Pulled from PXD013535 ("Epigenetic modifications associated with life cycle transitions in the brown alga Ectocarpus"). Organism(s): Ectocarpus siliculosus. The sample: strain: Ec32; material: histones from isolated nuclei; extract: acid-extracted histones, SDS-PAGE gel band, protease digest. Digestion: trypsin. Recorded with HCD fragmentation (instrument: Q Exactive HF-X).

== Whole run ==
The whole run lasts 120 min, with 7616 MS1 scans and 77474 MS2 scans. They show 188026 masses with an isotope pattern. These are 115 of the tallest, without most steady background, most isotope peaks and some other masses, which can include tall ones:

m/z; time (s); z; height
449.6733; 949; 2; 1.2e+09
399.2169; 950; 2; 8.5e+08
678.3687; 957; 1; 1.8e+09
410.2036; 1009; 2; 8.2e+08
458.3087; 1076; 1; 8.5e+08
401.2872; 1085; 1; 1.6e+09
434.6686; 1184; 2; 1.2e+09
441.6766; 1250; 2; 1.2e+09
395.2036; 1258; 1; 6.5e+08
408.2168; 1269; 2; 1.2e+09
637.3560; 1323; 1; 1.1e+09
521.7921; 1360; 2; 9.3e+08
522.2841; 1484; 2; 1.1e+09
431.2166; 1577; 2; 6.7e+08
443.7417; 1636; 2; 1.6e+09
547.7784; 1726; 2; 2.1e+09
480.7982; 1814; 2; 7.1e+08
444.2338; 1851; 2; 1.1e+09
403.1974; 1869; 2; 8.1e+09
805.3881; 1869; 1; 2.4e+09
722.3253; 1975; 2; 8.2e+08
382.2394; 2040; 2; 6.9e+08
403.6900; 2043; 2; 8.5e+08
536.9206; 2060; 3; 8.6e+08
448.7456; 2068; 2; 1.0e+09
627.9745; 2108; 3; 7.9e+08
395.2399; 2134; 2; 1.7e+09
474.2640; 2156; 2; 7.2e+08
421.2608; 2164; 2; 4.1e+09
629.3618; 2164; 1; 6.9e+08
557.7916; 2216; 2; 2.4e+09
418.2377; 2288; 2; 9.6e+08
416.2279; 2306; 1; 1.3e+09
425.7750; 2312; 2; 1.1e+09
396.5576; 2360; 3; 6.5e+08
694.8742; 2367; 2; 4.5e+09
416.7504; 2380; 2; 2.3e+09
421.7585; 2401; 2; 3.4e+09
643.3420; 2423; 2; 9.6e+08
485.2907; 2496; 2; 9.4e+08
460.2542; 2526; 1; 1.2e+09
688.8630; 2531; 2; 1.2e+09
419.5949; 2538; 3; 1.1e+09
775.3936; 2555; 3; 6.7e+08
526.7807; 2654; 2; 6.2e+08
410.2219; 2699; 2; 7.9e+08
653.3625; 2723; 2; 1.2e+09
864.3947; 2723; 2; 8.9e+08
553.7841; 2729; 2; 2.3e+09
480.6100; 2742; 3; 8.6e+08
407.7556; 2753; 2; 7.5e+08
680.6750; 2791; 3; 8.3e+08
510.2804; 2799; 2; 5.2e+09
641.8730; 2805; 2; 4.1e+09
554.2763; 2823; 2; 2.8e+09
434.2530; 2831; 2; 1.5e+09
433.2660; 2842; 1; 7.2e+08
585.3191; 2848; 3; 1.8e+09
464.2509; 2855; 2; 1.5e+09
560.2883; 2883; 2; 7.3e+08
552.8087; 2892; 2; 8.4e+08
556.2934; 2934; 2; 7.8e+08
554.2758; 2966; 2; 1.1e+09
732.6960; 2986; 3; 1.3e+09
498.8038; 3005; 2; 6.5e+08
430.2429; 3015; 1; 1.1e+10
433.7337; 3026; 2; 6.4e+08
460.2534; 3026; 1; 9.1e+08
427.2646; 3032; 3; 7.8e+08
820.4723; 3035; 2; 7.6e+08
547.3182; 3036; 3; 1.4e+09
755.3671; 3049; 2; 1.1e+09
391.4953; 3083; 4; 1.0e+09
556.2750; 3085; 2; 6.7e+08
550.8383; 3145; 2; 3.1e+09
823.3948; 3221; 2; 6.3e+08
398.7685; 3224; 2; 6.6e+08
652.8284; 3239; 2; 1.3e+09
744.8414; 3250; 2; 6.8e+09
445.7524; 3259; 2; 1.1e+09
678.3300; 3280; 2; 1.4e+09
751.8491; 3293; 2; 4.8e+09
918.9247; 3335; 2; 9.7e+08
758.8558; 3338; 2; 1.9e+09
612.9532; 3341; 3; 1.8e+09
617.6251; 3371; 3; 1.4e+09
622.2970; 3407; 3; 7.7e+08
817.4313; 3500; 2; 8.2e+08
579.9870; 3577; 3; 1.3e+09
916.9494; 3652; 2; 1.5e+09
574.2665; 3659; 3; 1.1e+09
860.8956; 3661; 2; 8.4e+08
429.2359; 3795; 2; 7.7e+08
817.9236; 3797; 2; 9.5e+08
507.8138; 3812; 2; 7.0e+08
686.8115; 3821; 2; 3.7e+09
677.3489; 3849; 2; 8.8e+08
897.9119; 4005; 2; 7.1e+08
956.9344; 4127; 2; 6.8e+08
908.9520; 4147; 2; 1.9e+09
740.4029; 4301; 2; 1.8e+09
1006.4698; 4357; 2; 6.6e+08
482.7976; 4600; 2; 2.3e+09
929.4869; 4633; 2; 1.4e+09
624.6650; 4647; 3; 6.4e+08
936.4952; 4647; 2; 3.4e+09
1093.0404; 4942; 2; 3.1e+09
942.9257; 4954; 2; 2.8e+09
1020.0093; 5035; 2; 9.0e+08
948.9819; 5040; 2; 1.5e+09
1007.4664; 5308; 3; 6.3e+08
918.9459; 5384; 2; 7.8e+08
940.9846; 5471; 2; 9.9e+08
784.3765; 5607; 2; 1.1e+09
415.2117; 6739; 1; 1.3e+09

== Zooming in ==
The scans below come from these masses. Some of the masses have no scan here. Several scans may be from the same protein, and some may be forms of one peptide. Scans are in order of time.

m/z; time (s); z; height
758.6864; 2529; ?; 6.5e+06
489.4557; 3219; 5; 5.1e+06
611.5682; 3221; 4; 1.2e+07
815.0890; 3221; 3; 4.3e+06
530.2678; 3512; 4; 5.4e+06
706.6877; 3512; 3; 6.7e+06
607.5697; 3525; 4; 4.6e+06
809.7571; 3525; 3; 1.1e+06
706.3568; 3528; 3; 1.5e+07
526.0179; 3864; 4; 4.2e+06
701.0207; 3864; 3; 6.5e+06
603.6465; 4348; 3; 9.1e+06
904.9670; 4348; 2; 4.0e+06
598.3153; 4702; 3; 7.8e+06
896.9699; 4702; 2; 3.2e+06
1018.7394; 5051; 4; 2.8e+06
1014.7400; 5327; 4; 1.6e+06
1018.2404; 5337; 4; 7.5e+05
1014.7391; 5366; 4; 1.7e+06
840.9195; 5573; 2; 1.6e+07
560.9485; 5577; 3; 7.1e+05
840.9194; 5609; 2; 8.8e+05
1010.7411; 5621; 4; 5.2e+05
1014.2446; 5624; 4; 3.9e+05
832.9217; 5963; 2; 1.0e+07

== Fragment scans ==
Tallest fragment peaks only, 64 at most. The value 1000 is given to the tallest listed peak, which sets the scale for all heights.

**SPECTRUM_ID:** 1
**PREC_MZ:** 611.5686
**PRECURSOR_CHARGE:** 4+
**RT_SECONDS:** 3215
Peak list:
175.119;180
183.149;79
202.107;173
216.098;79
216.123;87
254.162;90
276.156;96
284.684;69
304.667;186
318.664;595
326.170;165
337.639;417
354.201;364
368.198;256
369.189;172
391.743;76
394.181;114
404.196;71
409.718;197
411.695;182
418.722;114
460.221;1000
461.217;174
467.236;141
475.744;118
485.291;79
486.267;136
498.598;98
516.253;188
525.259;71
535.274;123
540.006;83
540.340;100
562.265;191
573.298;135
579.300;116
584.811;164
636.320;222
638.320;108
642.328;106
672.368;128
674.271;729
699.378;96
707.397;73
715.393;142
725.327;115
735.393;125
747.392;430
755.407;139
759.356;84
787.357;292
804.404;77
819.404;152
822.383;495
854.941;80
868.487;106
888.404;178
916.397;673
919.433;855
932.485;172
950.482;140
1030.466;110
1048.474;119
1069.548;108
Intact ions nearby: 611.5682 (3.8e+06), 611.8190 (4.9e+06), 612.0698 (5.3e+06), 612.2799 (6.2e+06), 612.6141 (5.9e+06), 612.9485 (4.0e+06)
Peptide: GLRDHGVTNPIDVHLM(+15.99)VSPVDR
Confidence: confident, 99%
Fragment matches: y1 at 175.119, b6^2+ at 318.664, internal-PID at 326.170, b7^2+ at 368.198, b8-18^2+ at 409.718, b8^2+ at 418.722, b9-17^2+ at 467.236, b9^2+ at 475.744, y4 at 486.267, y13^3+ at 498.598, y9^2+ at 535.274, y5 at 573.298, b5 at 579.300, y10^2+ at 584.811, b6 at 636.320, b12^2+ at 638.320, y11^2+ at 642.328, y6 at 672.368, a7 at 707.397, y13-64^2+ at 715.393, b7 at 735.393, y13^2+ at 747.392, y7-64 at 755.407, y7 at 819.404, y15^2+ at 854.941, y8-64 at 868.487, y8 at 932.485, b9 at 950.482, y9 at 1069.548

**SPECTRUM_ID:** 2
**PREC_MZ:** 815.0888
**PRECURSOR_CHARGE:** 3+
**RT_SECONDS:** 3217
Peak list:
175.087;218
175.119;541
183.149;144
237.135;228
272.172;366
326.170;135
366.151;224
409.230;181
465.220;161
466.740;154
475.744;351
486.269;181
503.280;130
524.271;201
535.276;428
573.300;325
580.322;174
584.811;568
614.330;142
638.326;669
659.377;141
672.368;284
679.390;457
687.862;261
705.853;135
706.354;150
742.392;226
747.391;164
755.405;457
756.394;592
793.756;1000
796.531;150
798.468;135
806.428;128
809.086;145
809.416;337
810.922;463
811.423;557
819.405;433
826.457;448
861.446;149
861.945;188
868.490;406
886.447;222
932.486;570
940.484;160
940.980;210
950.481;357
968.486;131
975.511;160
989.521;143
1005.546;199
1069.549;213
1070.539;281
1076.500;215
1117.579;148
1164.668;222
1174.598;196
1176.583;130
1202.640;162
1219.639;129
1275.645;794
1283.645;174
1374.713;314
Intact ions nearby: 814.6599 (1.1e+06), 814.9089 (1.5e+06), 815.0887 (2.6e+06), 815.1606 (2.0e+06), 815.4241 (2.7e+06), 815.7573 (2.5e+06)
The same neutral mass as scan 1, at another charge and at about the same time. The peaks in common include that scan's y5, y6, y7, y8, y9, y9^2+, y10^2+ and y13^2+.
Peptide: GLRDHGVTNPIDVHLM(+15.99)VSPVDR
Confidence: confident, 99%
Fragment matches: y1 at 175.119, internal-VH at 237.135, internal-PID at 326.170, b9^2+ at 475.744, y4 at 486.269, y9-64^2+ at 503.280, b10^2+ at 524.271, y9^2+ at 535.276, y5 at 573.300, y10^2+ at 584.811, b12^2+ at 638.326, y6 at 672.368, b13^2+ at 687.862, y19^3+ at 706.354, y13^2+ at 747.391, y7-64 at 755.405, b14^2+ at 756.394, prec-64^3+ at 793.756, prec-18^3+ at 809.086, prec-17^3+ at 809.416, y7 at 819.405, y8-64 at 868.490, b16^2+ at 886.447, y8 at 932.486, b9 at 950.481, y9-64 at 1005.546, y9 at 1069.549, y11-64 at 1219.639, b12 at 1275.645, y11 at 1283.645, b13 at 1374.713

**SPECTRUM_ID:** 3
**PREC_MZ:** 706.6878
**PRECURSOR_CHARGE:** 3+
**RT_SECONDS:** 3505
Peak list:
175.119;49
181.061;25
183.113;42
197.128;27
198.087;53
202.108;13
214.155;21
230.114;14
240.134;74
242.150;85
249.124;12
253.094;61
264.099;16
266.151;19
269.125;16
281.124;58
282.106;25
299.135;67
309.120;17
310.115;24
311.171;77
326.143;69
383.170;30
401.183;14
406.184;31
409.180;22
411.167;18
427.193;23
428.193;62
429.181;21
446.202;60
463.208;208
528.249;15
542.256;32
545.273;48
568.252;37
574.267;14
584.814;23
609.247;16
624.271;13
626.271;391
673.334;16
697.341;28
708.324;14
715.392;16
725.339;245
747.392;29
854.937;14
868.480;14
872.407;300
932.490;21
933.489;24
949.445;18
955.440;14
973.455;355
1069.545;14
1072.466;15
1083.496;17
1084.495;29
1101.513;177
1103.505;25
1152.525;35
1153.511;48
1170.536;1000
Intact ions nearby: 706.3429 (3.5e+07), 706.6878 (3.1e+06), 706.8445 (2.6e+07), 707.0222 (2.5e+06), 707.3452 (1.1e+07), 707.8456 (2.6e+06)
Peptide: DHGVTNPIDVHLM(+15.99)VSPVDR isolated at M+1
Confidence: fairly confident, 85%
Could also be: none of these (doubtful, 15%)
Fragment matches: y1 at 175.119, b2 at 253.094, b3 at 310.115, b4 at 409.180, y10^2+ at 584.814, b6 at 624.271, y13-64^2+ at 715.392, y13^2+ at 747.392, y15^2+ at 854.937, y8 at 932.490, y8 iso1 at 933.489, b9 at 949.445, y9 at 1069.545

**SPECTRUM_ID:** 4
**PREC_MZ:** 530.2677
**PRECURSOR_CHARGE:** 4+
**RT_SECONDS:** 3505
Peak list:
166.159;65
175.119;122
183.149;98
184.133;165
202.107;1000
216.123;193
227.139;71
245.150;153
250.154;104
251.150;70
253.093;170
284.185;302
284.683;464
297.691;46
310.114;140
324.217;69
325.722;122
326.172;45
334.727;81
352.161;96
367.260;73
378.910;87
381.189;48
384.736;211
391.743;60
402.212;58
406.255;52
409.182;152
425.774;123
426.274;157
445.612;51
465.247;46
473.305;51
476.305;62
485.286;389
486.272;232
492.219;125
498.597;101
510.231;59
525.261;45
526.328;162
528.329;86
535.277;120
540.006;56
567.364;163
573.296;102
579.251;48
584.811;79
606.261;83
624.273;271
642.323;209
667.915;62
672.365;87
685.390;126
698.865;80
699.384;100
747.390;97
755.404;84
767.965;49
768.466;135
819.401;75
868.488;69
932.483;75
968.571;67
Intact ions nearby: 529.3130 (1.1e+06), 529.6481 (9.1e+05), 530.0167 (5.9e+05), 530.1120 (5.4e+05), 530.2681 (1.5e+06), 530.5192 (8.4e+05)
Peptide: DHGVTNPIDVHLM(+15.99)VSPVDR isolated at M+1
Confidence: confident, 99%
Fragment matches: y1 at 175.119, b2 at 253.093, b3 at 310.114, internal-PID at 326.172, b7-18^2+ at 352.161, a4 at 381.189, b4 at 409.182, internal-IDVH at 465.247, b5-18 at 492.219, y13^3+ at 498.597, b5 at 510.231, y9^2+ at 535.277, y5 at 573.296, y10^2+ at 584.811, b6-18 at 606.261, b6 at 624.273, y11^2+ at 642.323, y6 at 672.365, y12^2+ at 698.865, y13^2+ at 747.390, y7-64 at 755.404, y7 at 819.401, y8-64 at 868.488, y8 at 932.483

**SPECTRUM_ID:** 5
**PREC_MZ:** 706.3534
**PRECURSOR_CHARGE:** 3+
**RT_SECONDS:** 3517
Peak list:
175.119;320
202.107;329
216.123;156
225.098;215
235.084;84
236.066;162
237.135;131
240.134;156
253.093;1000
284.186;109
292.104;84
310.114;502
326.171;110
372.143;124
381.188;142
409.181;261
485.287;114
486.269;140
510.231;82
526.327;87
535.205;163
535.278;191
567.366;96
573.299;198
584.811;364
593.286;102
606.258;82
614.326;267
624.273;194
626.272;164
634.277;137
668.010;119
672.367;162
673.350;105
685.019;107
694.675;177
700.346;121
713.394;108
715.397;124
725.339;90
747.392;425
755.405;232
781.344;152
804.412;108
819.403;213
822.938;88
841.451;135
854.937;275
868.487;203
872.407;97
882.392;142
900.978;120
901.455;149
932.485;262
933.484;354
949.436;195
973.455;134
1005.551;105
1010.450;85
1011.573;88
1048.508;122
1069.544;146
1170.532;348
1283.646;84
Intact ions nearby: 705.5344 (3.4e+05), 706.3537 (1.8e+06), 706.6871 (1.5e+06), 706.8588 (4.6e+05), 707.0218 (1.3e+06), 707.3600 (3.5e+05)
Compared with scan 2, this peptide measures about 326.21 Da lighter. Recurring here: scan 2's y6, y7, y8, y9, y9^2+, y10^2+, y11 and y13^2+. Moved by the same mass, divided by the ion's charge: scan 2's b9 to 624.273 (b6 here), b12 to 949.436 (b9 here), b13 to 1048.508 (b10 here), b14^2+ to 593.286 (b11^2+ here).
Peptide: DHGVTNPIDVHLM(+15.99)VSPVDR
Confidence: confident, 99%
Fragment matches: y1 at 175.119, a2 at 225.098, b2-18 at 235.084, internal-VH at 237.135, b2 at 253.093, b3-18 at 292.104, b3 at 310.114, internal-PID at 326.171, a4 at 381.188, b4 at 409.181, y4 at 486.269, b5 at 510.231, y9^2+ at 535.278, y5 at 573.299, y10^2+ at 584.811, b11^2+ at 593.286, b6-18 at 606.258, b6 at 624.273, y18^3+ at 668.010, y6 at 672.367, prec-64^3+ at 685.019, prec-18^3+ at 700.346, y13-64^2+ at 715.397, y13^2+ at 747.392, y7-64 at 755.405, y14^2+ at 804.412, y7 at 819.403, y15-64^2+ at 822.938, y15^2+ at 854.937, y8-64 at 868.487, y8 at 932.485, b9 at 949.436, y9-64 at 1005.551, b10 at 1048.508, y9 at 1069.544, y11 at 1283.646

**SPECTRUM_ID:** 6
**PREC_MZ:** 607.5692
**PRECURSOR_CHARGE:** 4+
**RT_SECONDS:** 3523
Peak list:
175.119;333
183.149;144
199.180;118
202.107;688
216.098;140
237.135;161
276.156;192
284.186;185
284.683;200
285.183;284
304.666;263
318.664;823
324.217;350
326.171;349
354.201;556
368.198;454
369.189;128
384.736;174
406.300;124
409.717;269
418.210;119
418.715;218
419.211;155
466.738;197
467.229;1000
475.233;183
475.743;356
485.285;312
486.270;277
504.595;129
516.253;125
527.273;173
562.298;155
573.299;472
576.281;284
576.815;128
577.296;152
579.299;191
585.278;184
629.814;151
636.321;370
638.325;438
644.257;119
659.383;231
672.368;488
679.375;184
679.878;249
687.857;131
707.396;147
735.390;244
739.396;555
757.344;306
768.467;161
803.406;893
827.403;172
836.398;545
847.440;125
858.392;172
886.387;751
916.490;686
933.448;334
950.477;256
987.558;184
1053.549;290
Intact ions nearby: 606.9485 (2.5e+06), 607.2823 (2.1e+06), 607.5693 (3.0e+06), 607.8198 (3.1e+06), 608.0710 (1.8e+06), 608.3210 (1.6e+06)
Compared with scan 2, this peptide measures about 16.00 Da lighter. The peaks in common include that scan's b9, b9^2+, b12^2+, b13^2+, y1, y4, y5 and y6. Moved by the same mass, divided by the ion's charge: scan 2's y7 to 803.406, y8 to 916.490, y9 to 1053.549, y9^2+ to 527.273, y10^2+ to 576.815.
Peptide: GLRDHGVTNPIDVHLMVSPVDR
Confidence: confident, 99%
Fragment matches: y1 at 175.119, internal-TN at 216.098, internal-VH at 237.135, b6^2+ at 318.664, internal-PID at 326.171, b7^2+ at 368.198, b8-18^2+ at 409.717, b9-18^2+ at 466.738, b9-17^2+ at 467.229, b9^2+ at 475.743, y4 at 486.270, b14^3+ at 504.595, y9^2+ at 527.273, internal-PIDVH at 562.298, y5 at 573.299, y10^2+ at 576.815, b5 at 579.299, b12-17^2+ at 629.814, b6 at 636.321, b12^2+ at 638.325, y6 at 672.368, b13^2+ at 687.857, a7 at 707.396, b7 at 735.390, y13^2+ at 739.396, y7 at 803.406, y8 at 916.490, b9-17 at 933.448, b9 at 950.477, y9 at 1053.549

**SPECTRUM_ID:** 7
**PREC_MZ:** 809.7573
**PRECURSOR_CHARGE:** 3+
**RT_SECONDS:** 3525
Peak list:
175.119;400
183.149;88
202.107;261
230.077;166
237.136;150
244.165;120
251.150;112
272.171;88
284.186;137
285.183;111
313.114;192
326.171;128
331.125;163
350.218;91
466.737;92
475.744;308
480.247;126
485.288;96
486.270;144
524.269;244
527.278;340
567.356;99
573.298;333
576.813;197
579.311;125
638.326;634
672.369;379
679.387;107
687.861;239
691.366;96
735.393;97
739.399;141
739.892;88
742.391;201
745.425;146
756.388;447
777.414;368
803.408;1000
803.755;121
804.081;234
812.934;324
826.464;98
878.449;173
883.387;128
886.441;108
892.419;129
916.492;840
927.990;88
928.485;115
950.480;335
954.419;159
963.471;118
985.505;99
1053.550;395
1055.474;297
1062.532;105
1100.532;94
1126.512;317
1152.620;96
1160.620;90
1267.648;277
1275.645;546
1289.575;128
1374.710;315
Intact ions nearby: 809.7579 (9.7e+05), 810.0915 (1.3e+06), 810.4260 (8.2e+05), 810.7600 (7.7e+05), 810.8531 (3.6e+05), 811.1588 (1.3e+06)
The same neutral mass as scan 6, at another charge and at about the same time. The peaks in common include that scan's y5, y6, y7, y8, y9, y9^2+, y10^2+ and y13^2+.
Peptide: GLRDHGVTNPIDVHLMVSPVDR
Confidence: confident, 99%
Fragment matches: y1 at 175.119, internal-VH at 237.136, internal-HL at 251.150, internal-PID at 326.171, internal-VHL at 350.218, b9-18^2+ at 466.737, b9^2+ at 475.744, y4 at 486.270, b10^2+ at 524.269, y9^2+ at 527.278, y5 at 573.298, y10^2+ at 576.813, b12^2+ at 638.326, y6 at 672.369, b13^2+ at 687.861, b7 at 735.393, y13^2+ at 739.399, b14^2+ at 756.388, y7 at 803.408, prec-18^3+ at 803.755, prec-17^3+ at 804.081, b15^2+ at 812.934, b16^2+ at 878.449, y8 at 916.492, b17^2+ at 927.990, b17^2+ iso1 at 928.485, b9 at 950.480, y9 at 1053.550, y10 at 1152.620, b11 at 1160.620, y11 at 1267.648, b12 at 1275.645, b13 at 1374.710

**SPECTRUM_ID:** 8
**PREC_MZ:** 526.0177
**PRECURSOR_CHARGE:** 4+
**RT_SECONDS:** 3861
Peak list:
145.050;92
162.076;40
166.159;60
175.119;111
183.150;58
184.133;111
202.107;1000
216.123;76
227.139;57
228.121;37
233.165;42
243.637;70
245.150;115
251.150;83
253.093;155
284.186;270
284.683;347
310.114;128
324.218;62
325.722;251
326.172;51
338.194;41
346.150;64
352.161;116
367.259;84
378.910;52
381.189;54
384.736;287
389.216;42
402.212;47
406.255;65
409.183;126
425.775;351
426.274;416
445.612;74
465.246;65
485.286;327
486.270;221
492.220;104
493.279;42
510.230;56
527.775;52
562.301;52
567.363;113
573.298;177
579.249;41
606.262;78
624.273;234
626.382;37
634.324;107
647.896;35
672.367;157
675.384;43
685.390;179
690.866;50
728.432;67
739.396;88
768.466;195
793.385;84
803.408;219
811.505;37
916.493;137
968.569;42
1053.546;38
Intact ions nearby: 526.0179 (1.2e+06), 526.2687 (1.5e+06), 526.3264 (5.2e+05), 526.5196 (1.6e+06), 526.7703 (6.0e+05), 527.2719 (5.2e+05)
Against scan 5, this peptide measures about 16.00 Da lighter. Recurring here: scan 5's b3, b4, b5, b6, y1, y4, y5 and y6. Shifted by that mass, divided by the ion's charge: that scan's y7 to 803.408, y8 to 916.493, y9 to 1053.546, y13^2+ to 739.396.
Peptide: DHGVTNPIDVHLMVSPVDR
Confidence: confident, 99%
Fragment matches: y1 at 175.119, y4^2+ at 243.637, b2 at 253.093, b3 at 310.114, internal-PID at 326.172, b7-18^2+ at 352.161, a4 at 381.189, y3 at 389.216, y7^2+ at 402.212, b4 at 409.183, internal-IDVH at 465.246, y4 at 486.270, b5-18 at 492.220, b5 at 510.230, internal-PIDVH at 562.301, y5 at 573.298, b6-18 at 606.262, b6 at 624.273, y11^2+ at 634.324, y6 at 672.367, internal-PIDVHL at 675.384, y12^2+ at 690.866, y13^2+ at 739.396, y7 at 803.408, y8 at 916.493, y9 at 1053.546

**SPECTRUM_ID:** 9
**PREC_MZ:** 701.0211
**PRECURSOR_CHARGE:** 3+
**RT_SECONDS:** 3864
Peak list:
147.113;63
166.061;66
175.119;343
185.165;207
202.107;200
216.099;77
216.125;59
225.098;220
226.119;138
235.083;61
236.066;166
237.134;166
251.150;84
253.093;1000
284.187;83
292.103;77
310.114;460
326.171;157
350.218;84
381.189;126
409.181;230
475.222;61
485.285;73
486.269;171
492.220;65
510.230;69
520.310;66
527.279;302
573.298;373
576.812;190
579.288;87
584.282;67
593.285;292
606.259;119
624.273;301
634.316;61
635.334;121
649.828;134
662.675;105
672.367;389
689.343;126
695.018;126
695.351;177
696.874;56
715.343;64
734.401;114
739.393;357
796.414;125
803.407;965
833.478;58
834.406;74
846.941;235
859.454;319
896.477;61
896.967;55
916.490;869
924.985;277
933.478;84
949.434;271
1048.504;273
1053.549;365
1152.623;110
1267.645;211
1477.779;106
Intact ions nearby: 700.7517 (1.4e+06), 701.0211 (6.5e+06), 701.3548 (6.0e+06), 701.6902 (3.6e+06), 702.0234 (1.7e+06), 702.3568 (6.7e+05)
The same neutral mass as scan 8, at another charge and at about the same time. Recurring here: that scan's y1, y4, y5, y6, y7, y8, y9 and y13^2+.
Peptide: DHGVTNPIDVHLMVSPVDR
Confidence: confident, 99%
Fragment matches: y1 at 175.119, internal-TN at 216.099, a2 at 225.098, b2-18 at 235.083, internal-VH at 237.134, internal-HL at 251.150, b2 at 253.093, b3-18 at 292.103, b3 at 310.114, internal-PID at 326.171, internal-VHL at 350.218, a4 at 381.189, b4 at 409.181, b9^2+ at 475.222, y4 at 486.269, b5-18 at 492.220, b5 at 510.230, y9^2+ at 527.279, y5 at 573.298, y10^2+ at 576.812, b11-18^2+ at 584.282, b11^2+ at 593.285, b6-18 at 606.259, b6 at 624.273, b12^2+ at 649.828, y18^3+ at 662.675, y6 at 672.367, prec-18^3+ at 695.018, prec-17^3+ at 695.351, b13^2+ at 715.343, y13^2+ at 739.393, y14^2+ at 796.414, y7 at 803.407, b8 at 834.406, y15^2+ at 846.941, y16^2+ at 896.477, y8 at 916.490, y17^2+ at 924.985, b9 at 949.434, b10 at 1048.504, y9 at 1053.549, y10 at 1152.623, y11 at 1267.645, y13 at 1477.779

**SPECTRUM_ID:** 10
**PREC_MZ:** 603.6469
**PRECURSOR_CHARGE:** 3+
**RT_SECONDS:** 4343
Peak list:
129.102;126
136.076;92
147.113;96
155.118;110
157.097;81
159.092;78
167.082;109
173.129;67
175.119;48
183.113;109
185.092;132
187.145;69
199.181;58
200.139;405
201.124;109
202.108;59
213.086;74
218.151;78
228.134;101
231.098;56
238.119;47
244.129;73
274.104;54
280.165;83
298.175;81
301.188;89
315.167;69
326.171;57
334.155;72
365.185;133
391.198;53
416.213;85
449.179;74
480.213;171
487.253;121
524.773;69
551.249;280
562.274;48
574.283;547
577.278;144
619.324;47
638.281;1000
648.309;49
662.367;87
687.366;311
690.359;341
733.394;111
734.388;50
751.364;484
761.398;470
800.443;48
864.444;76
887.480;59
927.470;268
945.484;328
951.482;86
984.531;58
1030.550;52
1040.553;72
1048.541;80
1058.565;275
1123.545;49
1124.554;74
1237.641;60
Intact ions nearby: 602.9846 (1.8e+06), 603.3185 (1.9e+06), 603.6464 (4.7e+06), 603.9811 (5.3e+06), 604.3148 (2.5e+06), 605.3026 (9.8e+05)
Peptide: KDFWIAPSILSADM(+15.99)AK
Confidence: confident, 99%
Fragment matches: y1-18 at 129.102, y1 at 147.113, internal-PS-28 at 157.097, immonium W at 159.092, internal-PS-18 at 167.082, internal-PS at 185.092, y2-18 at 200.139, y2-17 at 201.124, y2 at 218.151, b2 at 244.129, internal-SAD at 274.104, internal-PSI-18 at 280.165, internal-PSI at 298.175, y3-64 at 301.188, internal-FW at 334.155, y3 at 365.185, b3 at 391.198, y4-64 at 416.213, internal-DFW at 449.179, y4 at 480.213, y5-64 at 487.253, y10^2+ at 524.773, y5 at 551.249, y6-64 at 574.283, b4 at 577.278, y6 at 638.281, a5 at 662.367, y7-64 at 687.366, b5 at 690.359, y7 at 751.364, b6 at 761.398, y8 at 864.444, y9-64 at 887.480, b8-18 at 927.470, b8 at 945.484, y9 at 951.482, y10-64 at 984.531, b9-18 at 1040.553, y10 at 1048.541, b9 at 1058.565

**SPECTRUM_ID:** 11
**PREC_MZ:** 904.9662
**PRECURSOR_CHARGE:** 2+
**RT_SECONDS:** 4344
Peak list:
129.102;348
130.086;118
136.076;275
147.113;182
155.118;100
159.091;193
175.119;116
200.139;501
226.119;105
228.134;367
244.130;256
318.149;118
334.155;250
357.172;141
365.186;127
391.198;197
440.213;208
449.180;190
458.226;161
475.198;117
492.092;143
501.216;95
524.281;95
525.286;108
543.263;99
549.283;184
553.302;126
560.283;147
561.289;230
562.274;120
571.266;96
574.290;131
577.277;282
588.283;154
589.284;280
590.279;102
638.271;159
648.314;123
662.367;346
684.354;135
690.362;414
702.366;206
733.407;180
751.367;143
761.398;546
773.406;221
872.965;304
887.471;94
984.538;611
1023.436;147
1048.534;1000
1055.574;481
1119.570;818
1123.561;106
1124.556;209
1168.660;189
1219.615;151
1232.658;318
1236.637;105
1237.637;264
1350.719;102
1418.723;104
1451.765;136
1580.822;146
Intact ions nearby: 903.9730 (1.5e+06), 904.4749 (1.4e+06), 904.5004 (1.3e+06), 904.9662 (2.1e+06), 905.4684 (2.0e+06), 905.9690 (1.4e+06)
Same neutral mass as scan 10, at another charge and at about the same time. Recurring here: that scan's b3, b4, b5, b6, y1, y3, y7 and y10.
Peptide: KDFWIAPSILSADM(+15.99)AK
Confidence: confident, 99%
Fragment matches: y1-18 at 129.102, y1-17 at 130.086, y1 at 147.113, immonium W at 159.091, y2-18 at 200.139, b2-18 at 226.119, b2 at 244.130, y3 at 365.186, b3 at 391.198, internal-DFW at 449.180, a4 at 549.283, b4 at 577.277, a5 at 662.367, b5 at 690.362, a6 at 733.407, y7 at 751.367, b6 at 761.398, prec-64^2+ at 872.965, y10-64 at 984.538, y10 at 1048.534, y11-64 at 1055.574, y11 at 1119.570, y12-64 at 1168.660, y12 at 1232.658, y13 at 1418.723

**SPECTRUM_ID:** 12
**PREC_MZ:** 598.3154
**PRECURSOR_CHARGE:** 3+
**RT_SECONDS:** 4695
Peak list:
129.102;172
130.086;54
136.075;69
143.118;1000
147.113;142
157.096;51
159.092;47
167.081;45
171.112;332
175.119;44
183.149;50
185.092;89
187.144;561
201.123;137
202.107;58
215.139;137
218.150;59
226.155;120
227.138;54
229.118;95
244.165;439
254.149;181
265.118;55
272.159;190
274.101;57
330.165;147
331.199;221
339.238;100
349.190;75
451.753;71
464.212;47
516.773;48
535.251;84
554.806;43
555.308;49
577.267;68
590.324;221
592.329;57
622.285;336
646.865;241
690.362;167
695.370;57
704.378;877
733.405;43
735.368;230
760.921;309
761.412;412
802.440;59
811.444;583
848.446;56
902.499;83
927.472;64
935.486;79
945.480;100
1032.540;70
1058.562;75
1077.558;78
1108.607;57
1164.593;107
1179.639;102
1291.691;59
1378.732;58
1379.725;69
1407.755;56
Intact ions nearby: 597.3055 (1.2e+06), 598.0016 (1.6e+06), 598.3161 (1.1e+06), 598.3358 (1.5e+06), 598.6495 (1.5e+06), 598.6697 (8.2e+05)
Compared with scan 11, this peptide measures about 15.99 Da lighter. Recurring here: scan 11's b5 and y1. Moved by the same mass: scan 11's y3 to 349.190, y7 to 735.368, y10 to 1032.540.
Peptide: KDFWIAPSILSADMAK
Confidence: confident, 99%
Fragment matches: y1-18 at 129.102, y1-17 at 130.086, y1 at 147.113, immonium W at 159.092, y2-17 at 201.123, y2 at 218.150, internal-LSA-18 at 254.149, internal-LSA at 272.159, internal-SAD at 274.101, y3 at 349.190, y4 at 464.212, y10^2+ at 516.773, y5 at 535.251, y6 at 622.285, b5 at 690.362, y7 at 735.368, y8 at 848.446, b8-18 at 927.472, y9 at 935.486, b8 at 945.480, y10 at 1032.540, b9 at 1058.562

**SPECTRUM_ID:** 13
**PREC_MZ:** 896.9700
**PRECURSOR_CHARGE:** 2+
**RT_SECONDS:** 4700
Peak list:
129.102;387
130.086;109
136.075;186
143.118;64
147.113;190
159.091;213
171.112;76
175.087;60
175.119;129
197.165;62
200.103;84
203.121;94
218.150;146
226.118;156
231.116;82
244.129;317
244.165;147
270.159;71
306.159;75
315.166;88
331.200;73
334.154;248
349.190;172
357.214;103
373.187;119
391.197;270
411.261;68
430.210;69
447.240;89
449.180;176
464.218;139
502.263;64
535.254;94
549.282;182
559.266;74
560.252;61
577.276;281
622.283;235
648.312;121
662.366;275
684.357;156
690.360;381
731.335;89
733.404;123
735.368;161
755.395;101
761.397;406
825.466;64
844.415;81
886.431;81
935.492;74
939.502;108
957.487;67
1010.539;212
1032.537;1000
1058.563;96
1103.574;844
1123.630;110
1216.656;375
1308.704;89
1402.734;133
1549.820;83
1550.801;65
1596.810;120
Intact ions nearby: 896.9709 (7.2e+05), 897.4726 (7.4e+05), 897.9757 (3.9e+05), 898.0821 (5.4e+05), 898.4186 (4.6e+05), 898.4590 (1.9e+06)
The same neutral mass as scan 12, in a different charge state and at about the same time. Recurring here: scan 12's y2, y3, y4, y5, y6, y7, y9 and y10.
Peptide: KDFWIAPSILSADMAK
Confidence: confident, 99%
Fragment matches: y1-18 at 129.102, y1-17 at 130.086, y1 at 147.113, immonium W at 159.091, y2 at 218.150, b2-18 at 226.118, b2 at 244.129, internal-FW-28 at 306.159, internal-FW at 334.154, y3 at 349.190, b3-18 at 373.187, b3 at 391.197, internal-PSIL at 411.261, internal-FWI at 447.240, internal-DFW at 449.180, y4 at 464.218, y5 at 535.254, a4 at 549.282, b4-18 at 559.266, b4-17 at 560.252, b4 at 577.276, y6 at 622.283, a5 at 662.366, b5 at 690.360, a6 at 733.404, y7 at 735.368, b6 at 761.397, y9 at 935.492, y10 at 1032.537, b9 at 1058.563, y11 at 1103.574, y12 at 1216.656, y13 at 1402.734, y14 at 1549.820

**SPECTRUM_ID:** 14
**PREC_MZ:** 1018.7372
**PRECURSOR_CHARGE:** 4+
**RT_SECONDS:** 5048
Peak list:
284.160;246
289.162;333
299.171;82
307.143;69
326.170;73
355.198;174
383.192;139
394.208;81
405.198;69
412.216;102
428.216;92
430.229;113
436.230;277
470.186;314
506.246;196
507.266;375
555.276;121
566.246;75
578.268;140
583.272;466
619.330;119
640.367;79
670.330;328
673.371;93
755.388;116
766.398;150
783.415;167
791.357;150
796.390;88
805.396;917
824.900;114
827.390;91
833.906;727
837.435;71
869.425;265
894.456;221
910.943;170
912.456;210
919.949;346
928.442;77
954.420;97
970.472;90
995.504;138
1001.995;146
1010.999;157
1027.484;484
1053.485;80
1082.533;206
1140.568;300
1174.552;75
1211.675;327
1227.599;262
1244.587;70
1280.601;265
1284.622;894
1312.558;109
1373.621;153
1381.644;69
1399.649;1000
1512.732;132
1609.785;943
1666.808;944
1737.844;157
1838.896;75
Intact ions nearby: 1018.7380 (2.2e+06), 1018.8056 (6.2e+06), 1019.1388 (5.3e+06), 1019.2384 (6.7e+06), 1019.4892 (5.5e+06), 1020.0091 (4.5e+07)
Peptide: LGQEVDNAM(+15.99)SAGADIVHFDVM(+15.99)DNHYVPNLTIGPLVC(+57.02)K
Confidence: tentative, 60%
Could also be: none of these (tentative, 40%)
Fragment matches: b3 at 299.171, y2 at 307.143, b4 at 428.216, y6 at 673.371, b8 at 827.390, b26^3+ at 954.420, y29^3+ at 1082.533, y11 at 1211.675

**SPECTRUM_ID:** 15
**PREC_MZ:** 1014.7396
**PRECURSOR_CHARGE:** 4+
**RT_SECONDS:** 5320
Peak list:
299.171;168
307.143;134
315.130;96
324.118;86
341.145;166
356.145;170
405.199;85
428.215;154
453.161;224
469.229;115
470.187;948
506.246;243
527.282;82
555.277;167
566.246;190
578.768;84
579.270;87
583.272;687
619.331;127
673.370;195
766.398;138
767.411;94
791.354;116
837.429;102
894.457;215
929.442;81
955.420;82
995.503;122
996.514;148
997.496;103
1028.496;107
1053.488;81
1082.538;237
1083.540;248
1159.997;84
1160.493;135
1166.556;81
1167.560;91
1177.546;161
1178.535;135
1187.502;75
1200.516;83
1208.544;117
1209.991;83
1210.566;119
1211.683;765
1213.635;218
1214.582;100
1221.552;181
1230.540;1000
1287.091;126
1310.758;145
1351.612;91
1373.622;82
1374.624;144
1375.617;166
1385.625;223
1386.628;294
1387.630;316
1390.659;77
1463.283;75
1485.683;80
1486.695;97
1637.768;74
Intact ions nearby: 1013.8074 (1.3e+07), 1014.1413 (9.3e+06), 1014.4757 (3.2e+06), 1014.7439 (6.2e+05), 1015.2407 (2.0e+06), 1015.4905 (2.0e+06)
Peptide: LGQEVDNAM(+15.99)SAGADIVHFDVMDNHYVPNLTIGPLVC(+57.02)K
Confidence: tentative, 50%
Could also be: LGQEVDNAMSAGADIVHFDVM(+15.99)DNHYVPNLTIGPLVC(+57.02)K (tentative, 40%)
Positional isomers that this scan does not fully resolve.
Fragment matches under the best match: b3 at 299.171, y2 at 307.143, b4 at 428.215, b5 at 527.282, y6 at 673.370, y23^3+ at 894.457, y11 at 1211.683, y12 at 1310.758

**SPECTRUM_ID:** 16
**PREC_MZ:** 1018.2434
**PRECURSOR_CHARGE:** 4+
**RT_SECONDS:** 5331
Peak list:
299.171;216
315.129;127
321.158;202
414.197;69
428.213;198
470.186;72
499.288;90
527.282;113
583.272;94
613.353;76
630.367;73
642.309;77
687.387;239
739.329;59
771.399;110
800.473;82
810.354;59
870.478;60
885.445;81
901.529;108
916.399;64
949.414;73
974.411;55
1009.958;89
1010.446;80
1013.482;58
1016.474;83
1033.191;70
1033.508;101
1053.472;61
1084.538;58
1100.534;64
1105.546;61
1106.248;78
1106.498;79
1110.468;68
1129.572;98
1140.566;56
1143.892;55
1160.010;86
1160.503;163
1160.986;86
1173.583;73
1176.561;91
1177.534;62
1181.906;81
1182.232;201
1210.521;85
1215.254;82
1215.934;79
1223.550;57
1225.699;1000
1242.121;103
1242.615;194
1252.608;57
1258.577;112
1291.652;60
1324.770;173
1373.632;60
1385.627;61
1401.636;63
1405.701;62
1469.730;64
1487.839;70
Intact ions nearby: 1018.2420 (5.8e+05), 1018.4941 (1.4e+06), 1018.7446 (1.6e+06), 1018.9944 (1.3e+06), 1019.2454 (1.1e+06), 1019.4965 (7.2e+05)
Peptide: LGQEVDNAM(+15.99)SAGADIVHFDVMDNHYVPNLTIGPLVC(+71.04)K
Confidence: leaning, 75%
Could also be: none of these (doubtful, 25%)
Fragment matches: b3 at 299.171, internal-GQE at 315.129, y2 at 321.158, internal-GQEV at 414.197, b4 at 428.213, y9-17^2+ at 499.288, b5 at 527.282, y11^2+ at 613.353, y5 at 630.367, b6 at 642.309, y6 at 687.387, b7-17 at 739.329, y7 at 800.473, b8-17 at 810.354, y8 at 901.529, b9 at 974.411, y30^3+ at 1105.546, y20^2+ at 1173.583, y32^3+ at 1181.906, y32^3+ iso1 at 1182.232, b23^2+ at 1223.550, y11 at 1225.699, y21^2+ at 1242.121, y21^2+ iso1 at 1242.615, y22^2+ at 1291.652, y12 at 1324.770, y24^2+ at 1405.701, y26^2+ at 1469.730, y13 at 1487.839

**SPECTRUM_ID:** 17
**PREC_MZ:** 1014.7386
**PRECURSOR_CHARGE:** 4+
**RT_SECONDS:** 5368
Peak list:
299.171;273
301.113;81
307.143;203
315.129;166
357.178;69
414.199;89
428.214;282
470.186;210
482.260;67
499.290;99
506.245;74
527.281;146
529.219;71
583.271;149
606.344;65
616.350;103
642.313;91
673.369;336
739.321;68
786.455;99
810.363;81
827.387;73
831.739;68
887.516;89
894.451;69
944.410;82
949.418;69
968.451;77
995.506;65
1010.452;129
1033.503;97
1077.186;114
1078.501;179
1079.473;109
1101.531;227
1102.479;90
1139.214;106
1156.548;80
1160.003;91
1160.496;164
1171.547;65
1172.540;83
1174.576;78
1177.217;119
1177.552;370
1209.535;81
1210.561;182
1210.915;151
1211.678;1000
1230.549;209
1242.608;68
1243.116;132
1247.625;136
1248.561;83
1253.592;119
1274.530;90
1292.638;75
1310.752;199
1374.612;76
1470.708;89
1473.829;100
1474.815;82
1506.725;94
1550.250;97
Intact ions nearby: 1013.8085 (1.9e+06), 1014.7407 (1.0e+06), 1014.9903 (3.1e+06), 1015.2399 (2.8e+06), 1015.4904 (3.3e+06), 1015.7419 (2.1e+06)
Peptide: LGQEVDNAMSAGADIVHFDVM(+15.99)DNHYVPNLTIGPLVC(+57.02)K
Confidence: confident, 99%
Fragment matches: b3 at 299.171, internal-DNA at 301.113, y2 at 307.143, internal-GQE at 315.129, internal-QEV at 357.178, internal-GQEV at 414.199, b4 at 428.214, a5 at 499.290, b5 at 527.281, y11^2+ at 606.344, y5 at 616.350, b6 at 642.313, y6 at 673.369, b7-17 at 739.321, y7 at 786.455, b8-17 at 810.363, b8 at 827.387, y28^3+ at 1033.503, y29^3+ at 1077.186, y20^2+ at 1174.576, y32^3+ at 1177.217, y32^3+ iso1 at 1177.552, y11 at 1211.678, y21^2+ at 1243.116, y22^2+ at 1292.638, y12 at 1310.752, y26^2+ at 1470.708, y13 at 1473.829

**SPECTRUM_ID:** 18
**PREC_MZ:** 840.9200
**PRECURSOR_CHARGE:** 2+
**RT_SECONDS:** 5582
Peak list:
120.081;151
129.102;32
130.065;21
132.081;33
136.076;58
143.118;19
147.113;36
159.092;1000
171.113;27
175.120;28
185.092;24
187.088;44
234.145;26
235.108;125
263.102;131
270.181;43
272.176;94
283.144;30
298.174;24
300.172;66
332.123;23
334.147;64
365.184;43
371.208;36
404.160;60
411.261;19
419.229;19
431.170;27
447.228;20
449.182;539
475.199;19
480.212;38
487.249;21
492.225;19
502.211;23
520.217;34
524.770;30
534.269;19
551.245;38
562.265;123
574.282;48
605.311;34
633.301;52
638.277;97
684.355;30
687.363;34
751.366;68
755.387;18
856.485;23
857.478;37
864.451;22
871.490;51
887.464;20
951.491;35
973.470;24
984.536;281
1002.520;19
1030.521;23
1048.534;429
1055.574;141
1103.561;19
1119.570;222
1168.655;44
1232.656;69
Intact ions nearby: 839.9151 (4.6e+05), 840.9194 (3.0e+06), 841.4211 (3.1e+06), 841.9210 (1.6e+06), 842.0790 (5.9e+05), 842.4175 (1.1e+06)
Relative to scan 11, the neutral mass is about 128.09 Da lighter. Shared peaks include scan 11's y1, y3, y7, y10, y11 and y12. Shifted by that mass: that scan's b3 to 263.102 (b2 here), b4 to 449.182 (b3 here), b5 to 562.265 (b4 here), b6 to 633.301 (b5 here).
Peptide: DFWIAPSILSADM(+15.99)AK
Confidence: confident, 99%
Fragment matches: immonium F at 120.081, y1-18 at 129.102, y1 at 147.113, immonium W at 159.092, internal-PS at 185.092, a2 at 235.108, b2 at 263.102, internal-WI-28 at 272.176, internal-PSI at 298.174, internal-WI at 300.172, y3 at 365.184, internal-WIA at 371.208, internal-PSIL at 411.261, b3-18 at 431.170, b3 at 449.182, y4 at 480.212, y5-64 at 487.249, y10^2+ at 524.770, a4 at 534.269, y5 at 551.245, b4 at 562.265, y6-64 at 574.282, a5 at 605.311, b5 at 633.301, y6 at 638.277, y7-64 at 687.363, y7 at 751.366, y8 at 864.451, y10-64 at 984.536, y10-18 at 1030.521, y10 at 1048.534, y11-64 at 1055.574, y11 at 1119.570, y12-64 at 1168.655, y12 at 1232.656

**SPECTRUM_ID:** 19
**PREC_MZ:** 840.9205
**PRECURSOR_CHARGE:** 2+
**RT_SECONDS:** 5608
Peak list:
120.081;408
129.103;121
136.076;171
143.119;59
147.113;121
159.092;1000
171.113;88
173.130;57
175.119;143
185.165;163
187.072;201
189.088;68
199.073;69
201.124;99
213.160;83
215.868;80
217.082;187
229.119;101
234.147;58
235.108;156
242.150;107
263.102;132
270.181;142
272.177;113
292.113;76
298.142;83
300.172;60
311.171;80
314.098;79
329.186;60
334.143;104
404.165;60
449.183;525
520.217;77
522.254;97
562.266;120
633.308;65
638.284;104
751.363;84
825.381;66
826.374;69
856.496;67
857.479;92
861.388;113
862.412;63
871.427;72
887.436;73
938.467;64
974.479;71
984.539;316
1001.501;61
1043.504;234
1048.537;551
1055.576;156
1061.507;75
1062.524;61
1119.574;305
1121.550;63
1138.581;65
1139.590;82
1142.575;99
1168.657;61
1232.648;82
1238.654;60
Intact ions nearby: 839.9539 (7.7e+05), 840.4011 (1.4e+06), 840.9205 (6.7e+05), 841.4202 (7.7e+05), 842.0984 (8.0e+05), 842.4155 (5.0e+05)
The same precursor as scan 18 and at about the same time. Recurring here: scan 18's b4, b5, y1, y6, y7, y10, y11 and y12.
Peptide: DFWIAPSILSADM(+15.99)AK
Confidence: confident, 99%
Fragment matches: immonium F at 120.081, y1-18 at 129.103, y1 at 147.113, immonium W at 159.092, internal-AD at 187.072, y2-17 at 201.124, a2 at 235.108, b2 at 263.102, internal-WI-28 at 272.177, internal-WI at 300.172, b3 at 449.183, b4 at 562.266, b5 at 633.308, y6 at 638.284, y7 at 751.363, y10-64 at 984.539, y10 at 1048.537, y11-64 at 1055.576, y11 at 1119.574, y12-64 at 1168.657, y12 at 1232.648

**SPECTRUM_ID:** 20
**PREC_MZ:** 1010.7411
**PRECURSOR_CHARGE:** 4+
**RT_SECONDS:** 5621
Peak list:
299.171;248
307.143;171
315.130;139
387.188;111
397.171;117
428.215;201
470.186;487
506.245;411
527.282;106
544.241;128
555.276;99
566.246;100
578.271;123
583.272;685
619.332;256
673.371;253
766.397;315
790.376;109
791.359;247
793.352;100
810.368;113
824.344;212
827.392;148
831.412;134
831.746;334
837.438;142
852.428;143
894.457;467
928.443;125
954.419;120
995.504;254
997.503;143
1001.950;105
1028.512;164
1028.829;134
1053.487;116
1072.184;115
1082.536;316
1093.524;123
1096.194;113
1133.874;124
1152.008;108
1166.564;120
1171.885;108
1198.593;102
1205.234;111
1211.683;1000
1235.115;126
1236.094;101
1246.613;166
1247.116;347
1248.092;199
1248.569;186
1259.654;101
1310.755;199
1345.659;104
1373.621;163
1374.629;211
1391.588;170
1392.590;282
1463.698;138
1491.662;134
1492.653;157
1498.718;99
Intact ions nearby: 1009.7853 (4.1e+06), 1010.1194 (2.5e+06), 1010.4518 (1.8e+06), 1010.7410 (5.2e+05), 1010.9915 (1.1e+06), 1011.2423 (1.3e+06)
Relative to scan 17, this peptide measures about 15.99 Da lighter. Recurring here: scan 17's b3, b4, b5, b8, y2, y6, y11 and y12. Shifted by that mass, divided by the ion's charge: scan 17's y20^2+ to 1166.564, y21^2+ to 1235.115, y32^3+ to 1171.885.
Peptide: LGQEVDNAMSAGADIVHFDVMDNHYVPNLTIGPLVC(+57.02)K
Confidence: fairly confident, 90%
Fragment matches: b3 at 299.171, y2 at 307.143, internal-GQE at 315.130, b4 at 428.215, b5 at 527.282, y6 at 673.371, b8-17 at 810.368, b8 at 827.392, y23^3+ at 894.457, b18^2+ at 928.443, y20^2+ at 1166.564, y32^3+ at 1171.885, y11 at 1211.683, y21^2+ at 1235.115, y12 at 1310.755

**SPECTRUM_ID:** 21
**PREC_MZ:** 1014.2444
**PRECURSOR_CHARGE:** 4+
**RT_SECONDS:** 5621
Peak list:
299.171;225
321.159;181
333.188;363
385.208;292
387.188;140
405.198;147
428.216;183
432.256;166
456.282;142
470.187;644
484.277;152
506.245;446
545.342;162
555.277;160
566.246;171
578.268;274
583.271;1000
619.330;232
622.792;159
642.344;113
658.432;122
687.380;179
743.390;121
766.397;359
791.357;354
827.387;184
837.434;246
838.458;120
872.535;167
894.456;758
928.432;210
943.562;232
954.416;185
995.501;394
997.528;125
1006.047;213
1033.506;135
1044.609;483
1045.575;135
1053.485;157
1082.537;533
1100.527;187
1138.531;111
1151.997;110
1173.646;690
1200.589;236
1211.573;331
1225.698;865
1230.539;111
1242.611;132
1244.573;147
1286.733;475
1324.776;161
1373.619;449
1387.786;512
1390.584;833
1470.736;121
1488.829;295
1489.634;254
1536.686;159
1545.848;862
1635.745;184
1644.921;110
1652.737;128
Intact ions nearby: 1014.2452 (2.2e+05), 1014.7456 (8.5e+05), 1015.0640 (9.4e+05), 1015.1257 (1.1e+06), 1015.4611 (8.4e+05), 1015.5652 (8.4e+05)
Peptide: LGQEVDNAMSAGADIVHFDVMDNHYVPNLTIGPLVC(+71.04)K
Confidence: doubtful, 35%
Could also be: none of these (leaning, 65%)
Fragment matches: b3 at 299.171, y2 at 321.159, b4 at 428.216, y6 at 687.380, b8 at 827.387, b18^2+ at 928.432, y11 at 1225.698, b13 at 1244.573, y12 at 1324.776

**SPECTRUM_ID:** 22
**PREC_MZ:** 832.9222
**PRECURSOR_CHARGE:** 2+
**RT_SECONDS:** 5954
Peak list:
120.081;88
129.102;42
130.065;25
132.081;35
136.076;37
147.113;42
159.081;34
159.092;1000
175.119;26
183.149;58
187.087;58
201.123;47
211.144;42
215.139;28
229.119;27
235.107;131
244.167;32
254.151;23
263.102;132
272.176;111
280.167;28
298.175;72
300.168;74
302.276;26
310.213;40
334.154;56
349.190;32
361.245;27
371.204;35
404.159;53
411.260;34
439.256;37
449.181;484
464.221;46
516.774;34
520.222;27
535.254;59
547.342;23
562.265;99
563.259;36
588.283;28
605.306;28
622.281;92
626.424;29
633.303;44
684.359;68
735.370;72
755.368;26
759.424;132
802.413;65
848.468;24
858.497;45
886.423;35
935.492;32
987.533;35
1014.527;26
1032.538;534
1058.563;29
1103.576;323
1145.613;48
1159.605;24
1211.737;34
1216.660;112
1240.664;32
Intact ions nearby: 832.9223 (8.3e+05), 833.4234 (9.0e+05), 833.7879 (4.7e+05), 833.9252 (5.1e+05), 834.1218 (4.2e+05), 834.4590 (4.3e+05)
Compared with scan 18, the neutral mass is about 16.00 Da lighter. Shared peaks include that scan's b2, b3, b4, b5 and y1. Moved by the same mass: scan 18's y3 to 349.190, y4 to 464.221, y5 to 535.254, y6 to 622.281, y7 to 735.370.
Peptide: DFWIAPSILSADMAK
Confidence: confident, 99%
Fragment matches: immonium F at 120.081, y1-18 at 129.102, y1 at 147.113, immonium W at 159.092, y2-17 at 201.123, a2 at 235.107, b2 at 263.102, internal-WI-28 at 272.176, internal-PSI-18 at 280.167, internal-PSI at 298.175, internal-WI at 300.168, internal-FW at 334.154, y3 at 349.190, internal-PSIL at 411.260, b3 at 449.181, y4 at 464.221, y10^2+ at 516.774, y5 at 535.254, b4 at 562.265, a5 at 605.306, y6 at 622.281, b5 at 633.303, y7 at 735.370, y9 at 935.492, y10-18 at 1014.527, y10 at 1032.538, y11 at 1103.576, y12 at 1216.660

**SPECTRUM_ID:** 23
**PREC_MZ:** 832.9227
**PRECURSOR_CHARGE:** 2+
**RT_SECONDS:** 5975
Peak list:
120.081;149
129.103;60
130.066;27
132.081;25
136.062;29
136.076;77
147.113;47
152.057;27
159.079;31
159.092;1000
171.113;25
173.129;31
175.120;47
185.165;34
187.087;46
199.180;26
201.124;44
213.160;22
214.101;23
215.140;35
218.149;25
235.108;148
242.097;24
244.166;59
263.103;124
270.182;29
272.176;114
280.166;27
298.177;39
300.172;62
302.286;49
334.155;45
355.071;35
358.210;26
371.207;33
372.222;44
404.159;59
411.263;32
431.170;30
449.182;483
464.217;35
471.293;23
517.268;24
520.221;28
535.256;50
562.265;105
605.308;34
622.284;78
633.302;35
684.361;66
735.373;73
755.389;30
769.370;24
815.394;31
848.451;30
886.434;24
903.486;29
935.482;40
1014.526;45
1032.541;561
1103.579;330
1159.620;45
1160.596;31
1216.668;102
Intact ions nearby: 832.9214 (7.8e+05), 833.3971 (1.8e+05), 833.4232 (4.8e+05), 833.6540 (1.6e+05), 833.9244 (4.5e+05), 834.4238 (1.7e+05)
The same precursor as scan 22 and at about the same time. Shared peaks include that scan's y4, y5, y6, y7, y9, y10, y11 and y12.
Peptide: DFWIAPSILSADMAK
Confidence: confident, 99%
Fragment matches: immonium F at 120.081, y1-18 at 129.103, y1 at 147.113, immonium W at 159.092, y2-17 at 201.124, y2 at 218.149, a2 at 235.108, b2 at 263.103, internal-WI-28 at 272.176, internal-PSI-18 at 280.166, internal-PSI at 298.177, internal-WI at 300.172, internal-FW at 334.155, internal-WIA at 371.207, internal-PSIL at 411.263, b3-18 at 431.170, b3 at 449.182, y4 at 464.217, y5 at 535.256, b4 at 562.265, a5 at 605.308, y6 at 622.284, b5 at 633.302, y7 at 735.373, y8 at 848.451, y9 at 935.482, y10-18 at 1014.526, y10 at 1032.541, y11 at 1103.579, y12 at 1216.668

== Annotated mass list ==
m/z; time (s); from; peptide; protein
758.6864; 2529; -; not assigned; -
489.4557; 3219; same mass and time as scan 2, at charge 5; GLRDHGVTNPIDVHLM(+15.99)VSPVDR; RPE
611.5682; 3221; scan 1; GLRDHGVTNPIDVHLM(+15.99)VSPVDR; RPE
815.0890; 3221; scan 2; GLRDHGVTNPIDVHLM(+15.99)VSPVDR; RPE
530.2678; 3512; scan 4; DHGVTNPIDVHLM(+15.99)VSPVDR isolated at M+1; RPE
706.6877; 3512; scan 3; DHGVTNPIDVHLM(+15.99)VSPVDR isolated at M+1; RPE
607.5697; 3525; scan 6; GLRDHGVTNPIDVHLMVSPVDR; RPE
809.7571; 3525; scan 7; GLRDHGVTNPIDVHLMVSPVDR; RPE
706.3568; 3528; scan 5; DHGVTNPIDVHLM(+15.99)VSPVDR; RPE
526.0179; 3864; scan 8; DHGVTNPIDVHLMVSPVDR; RPE
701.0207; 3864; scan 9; DHGVTNPIDVHLMVSPVDR; RPE
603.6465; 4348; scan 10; KDFWIAPSILSADM(+15.99)AK; RPE
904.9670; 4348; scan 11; KDFWIAPSILSADM(+15.99)AK; RPE
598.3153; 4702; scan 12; KDFWIAPSILSADMAK; RPE
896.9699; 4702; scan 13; KDFWIAPSILSADMAK; RPE
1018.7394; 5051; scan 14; LGQEVDNAM(+15.99)SAGADIVHFDVM(+15.99)DNHYVPNLTIGPLVC(+57.02)K (uncertain); RPE, if the peptide is right
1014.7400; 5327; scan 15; LGQEVDNAM(+15.99)SAGADIVHFDVMDNHYVPNLTIGPLVC(+57.02)K (site uncertain); RPE
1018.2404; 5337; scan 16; LGQEVDNAM(+15.99)SAGADIVHFDVMDNHYVPNLTIGPLVC(+71.04)K (uncertain); RPE, if the peptide is right
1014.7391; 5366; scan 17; LGQEVDNAMSAGADIVHFDVM(+15.99)DNHYVPNLTIGPLVC(+57.02)K; RPE
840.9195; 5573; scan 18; DFWIAPSILSADM(+15.99)AK; RPE
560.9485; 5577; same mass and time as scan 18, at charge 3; DFWIAPSILSADM(+15.99)AK; RPE
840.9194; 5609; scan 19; DFWIAPSILSADM(+15.99)AK; RPE
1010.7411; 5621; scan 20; LGQEVDNAMSAGADIVHFDVMDNHYVPNLTIGPLVC(+57.02)K; RPE
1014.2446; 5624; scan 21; LGQEVDNAMSAGADIVHFDVMDNHYVPNLTIGPLVC(+71.04)K (only a guess); RPE, if the peptide is right
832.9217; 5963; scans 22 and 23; DFWIAPSILSADMAK; RPE

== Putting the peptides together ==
- Scans 1, 2, 3, 4, 5, 6, 7, 8, 9, 10, 11, 12, 13, 15, 17, 18, 19, 20, 22 and 23: 5 peptides of Ribulose-phosphate 3-epimerase (RPE, D8LBH8). These scans cover residues 49-123 of its 276 residues. Scans 14, 16 and 21 may belong here too.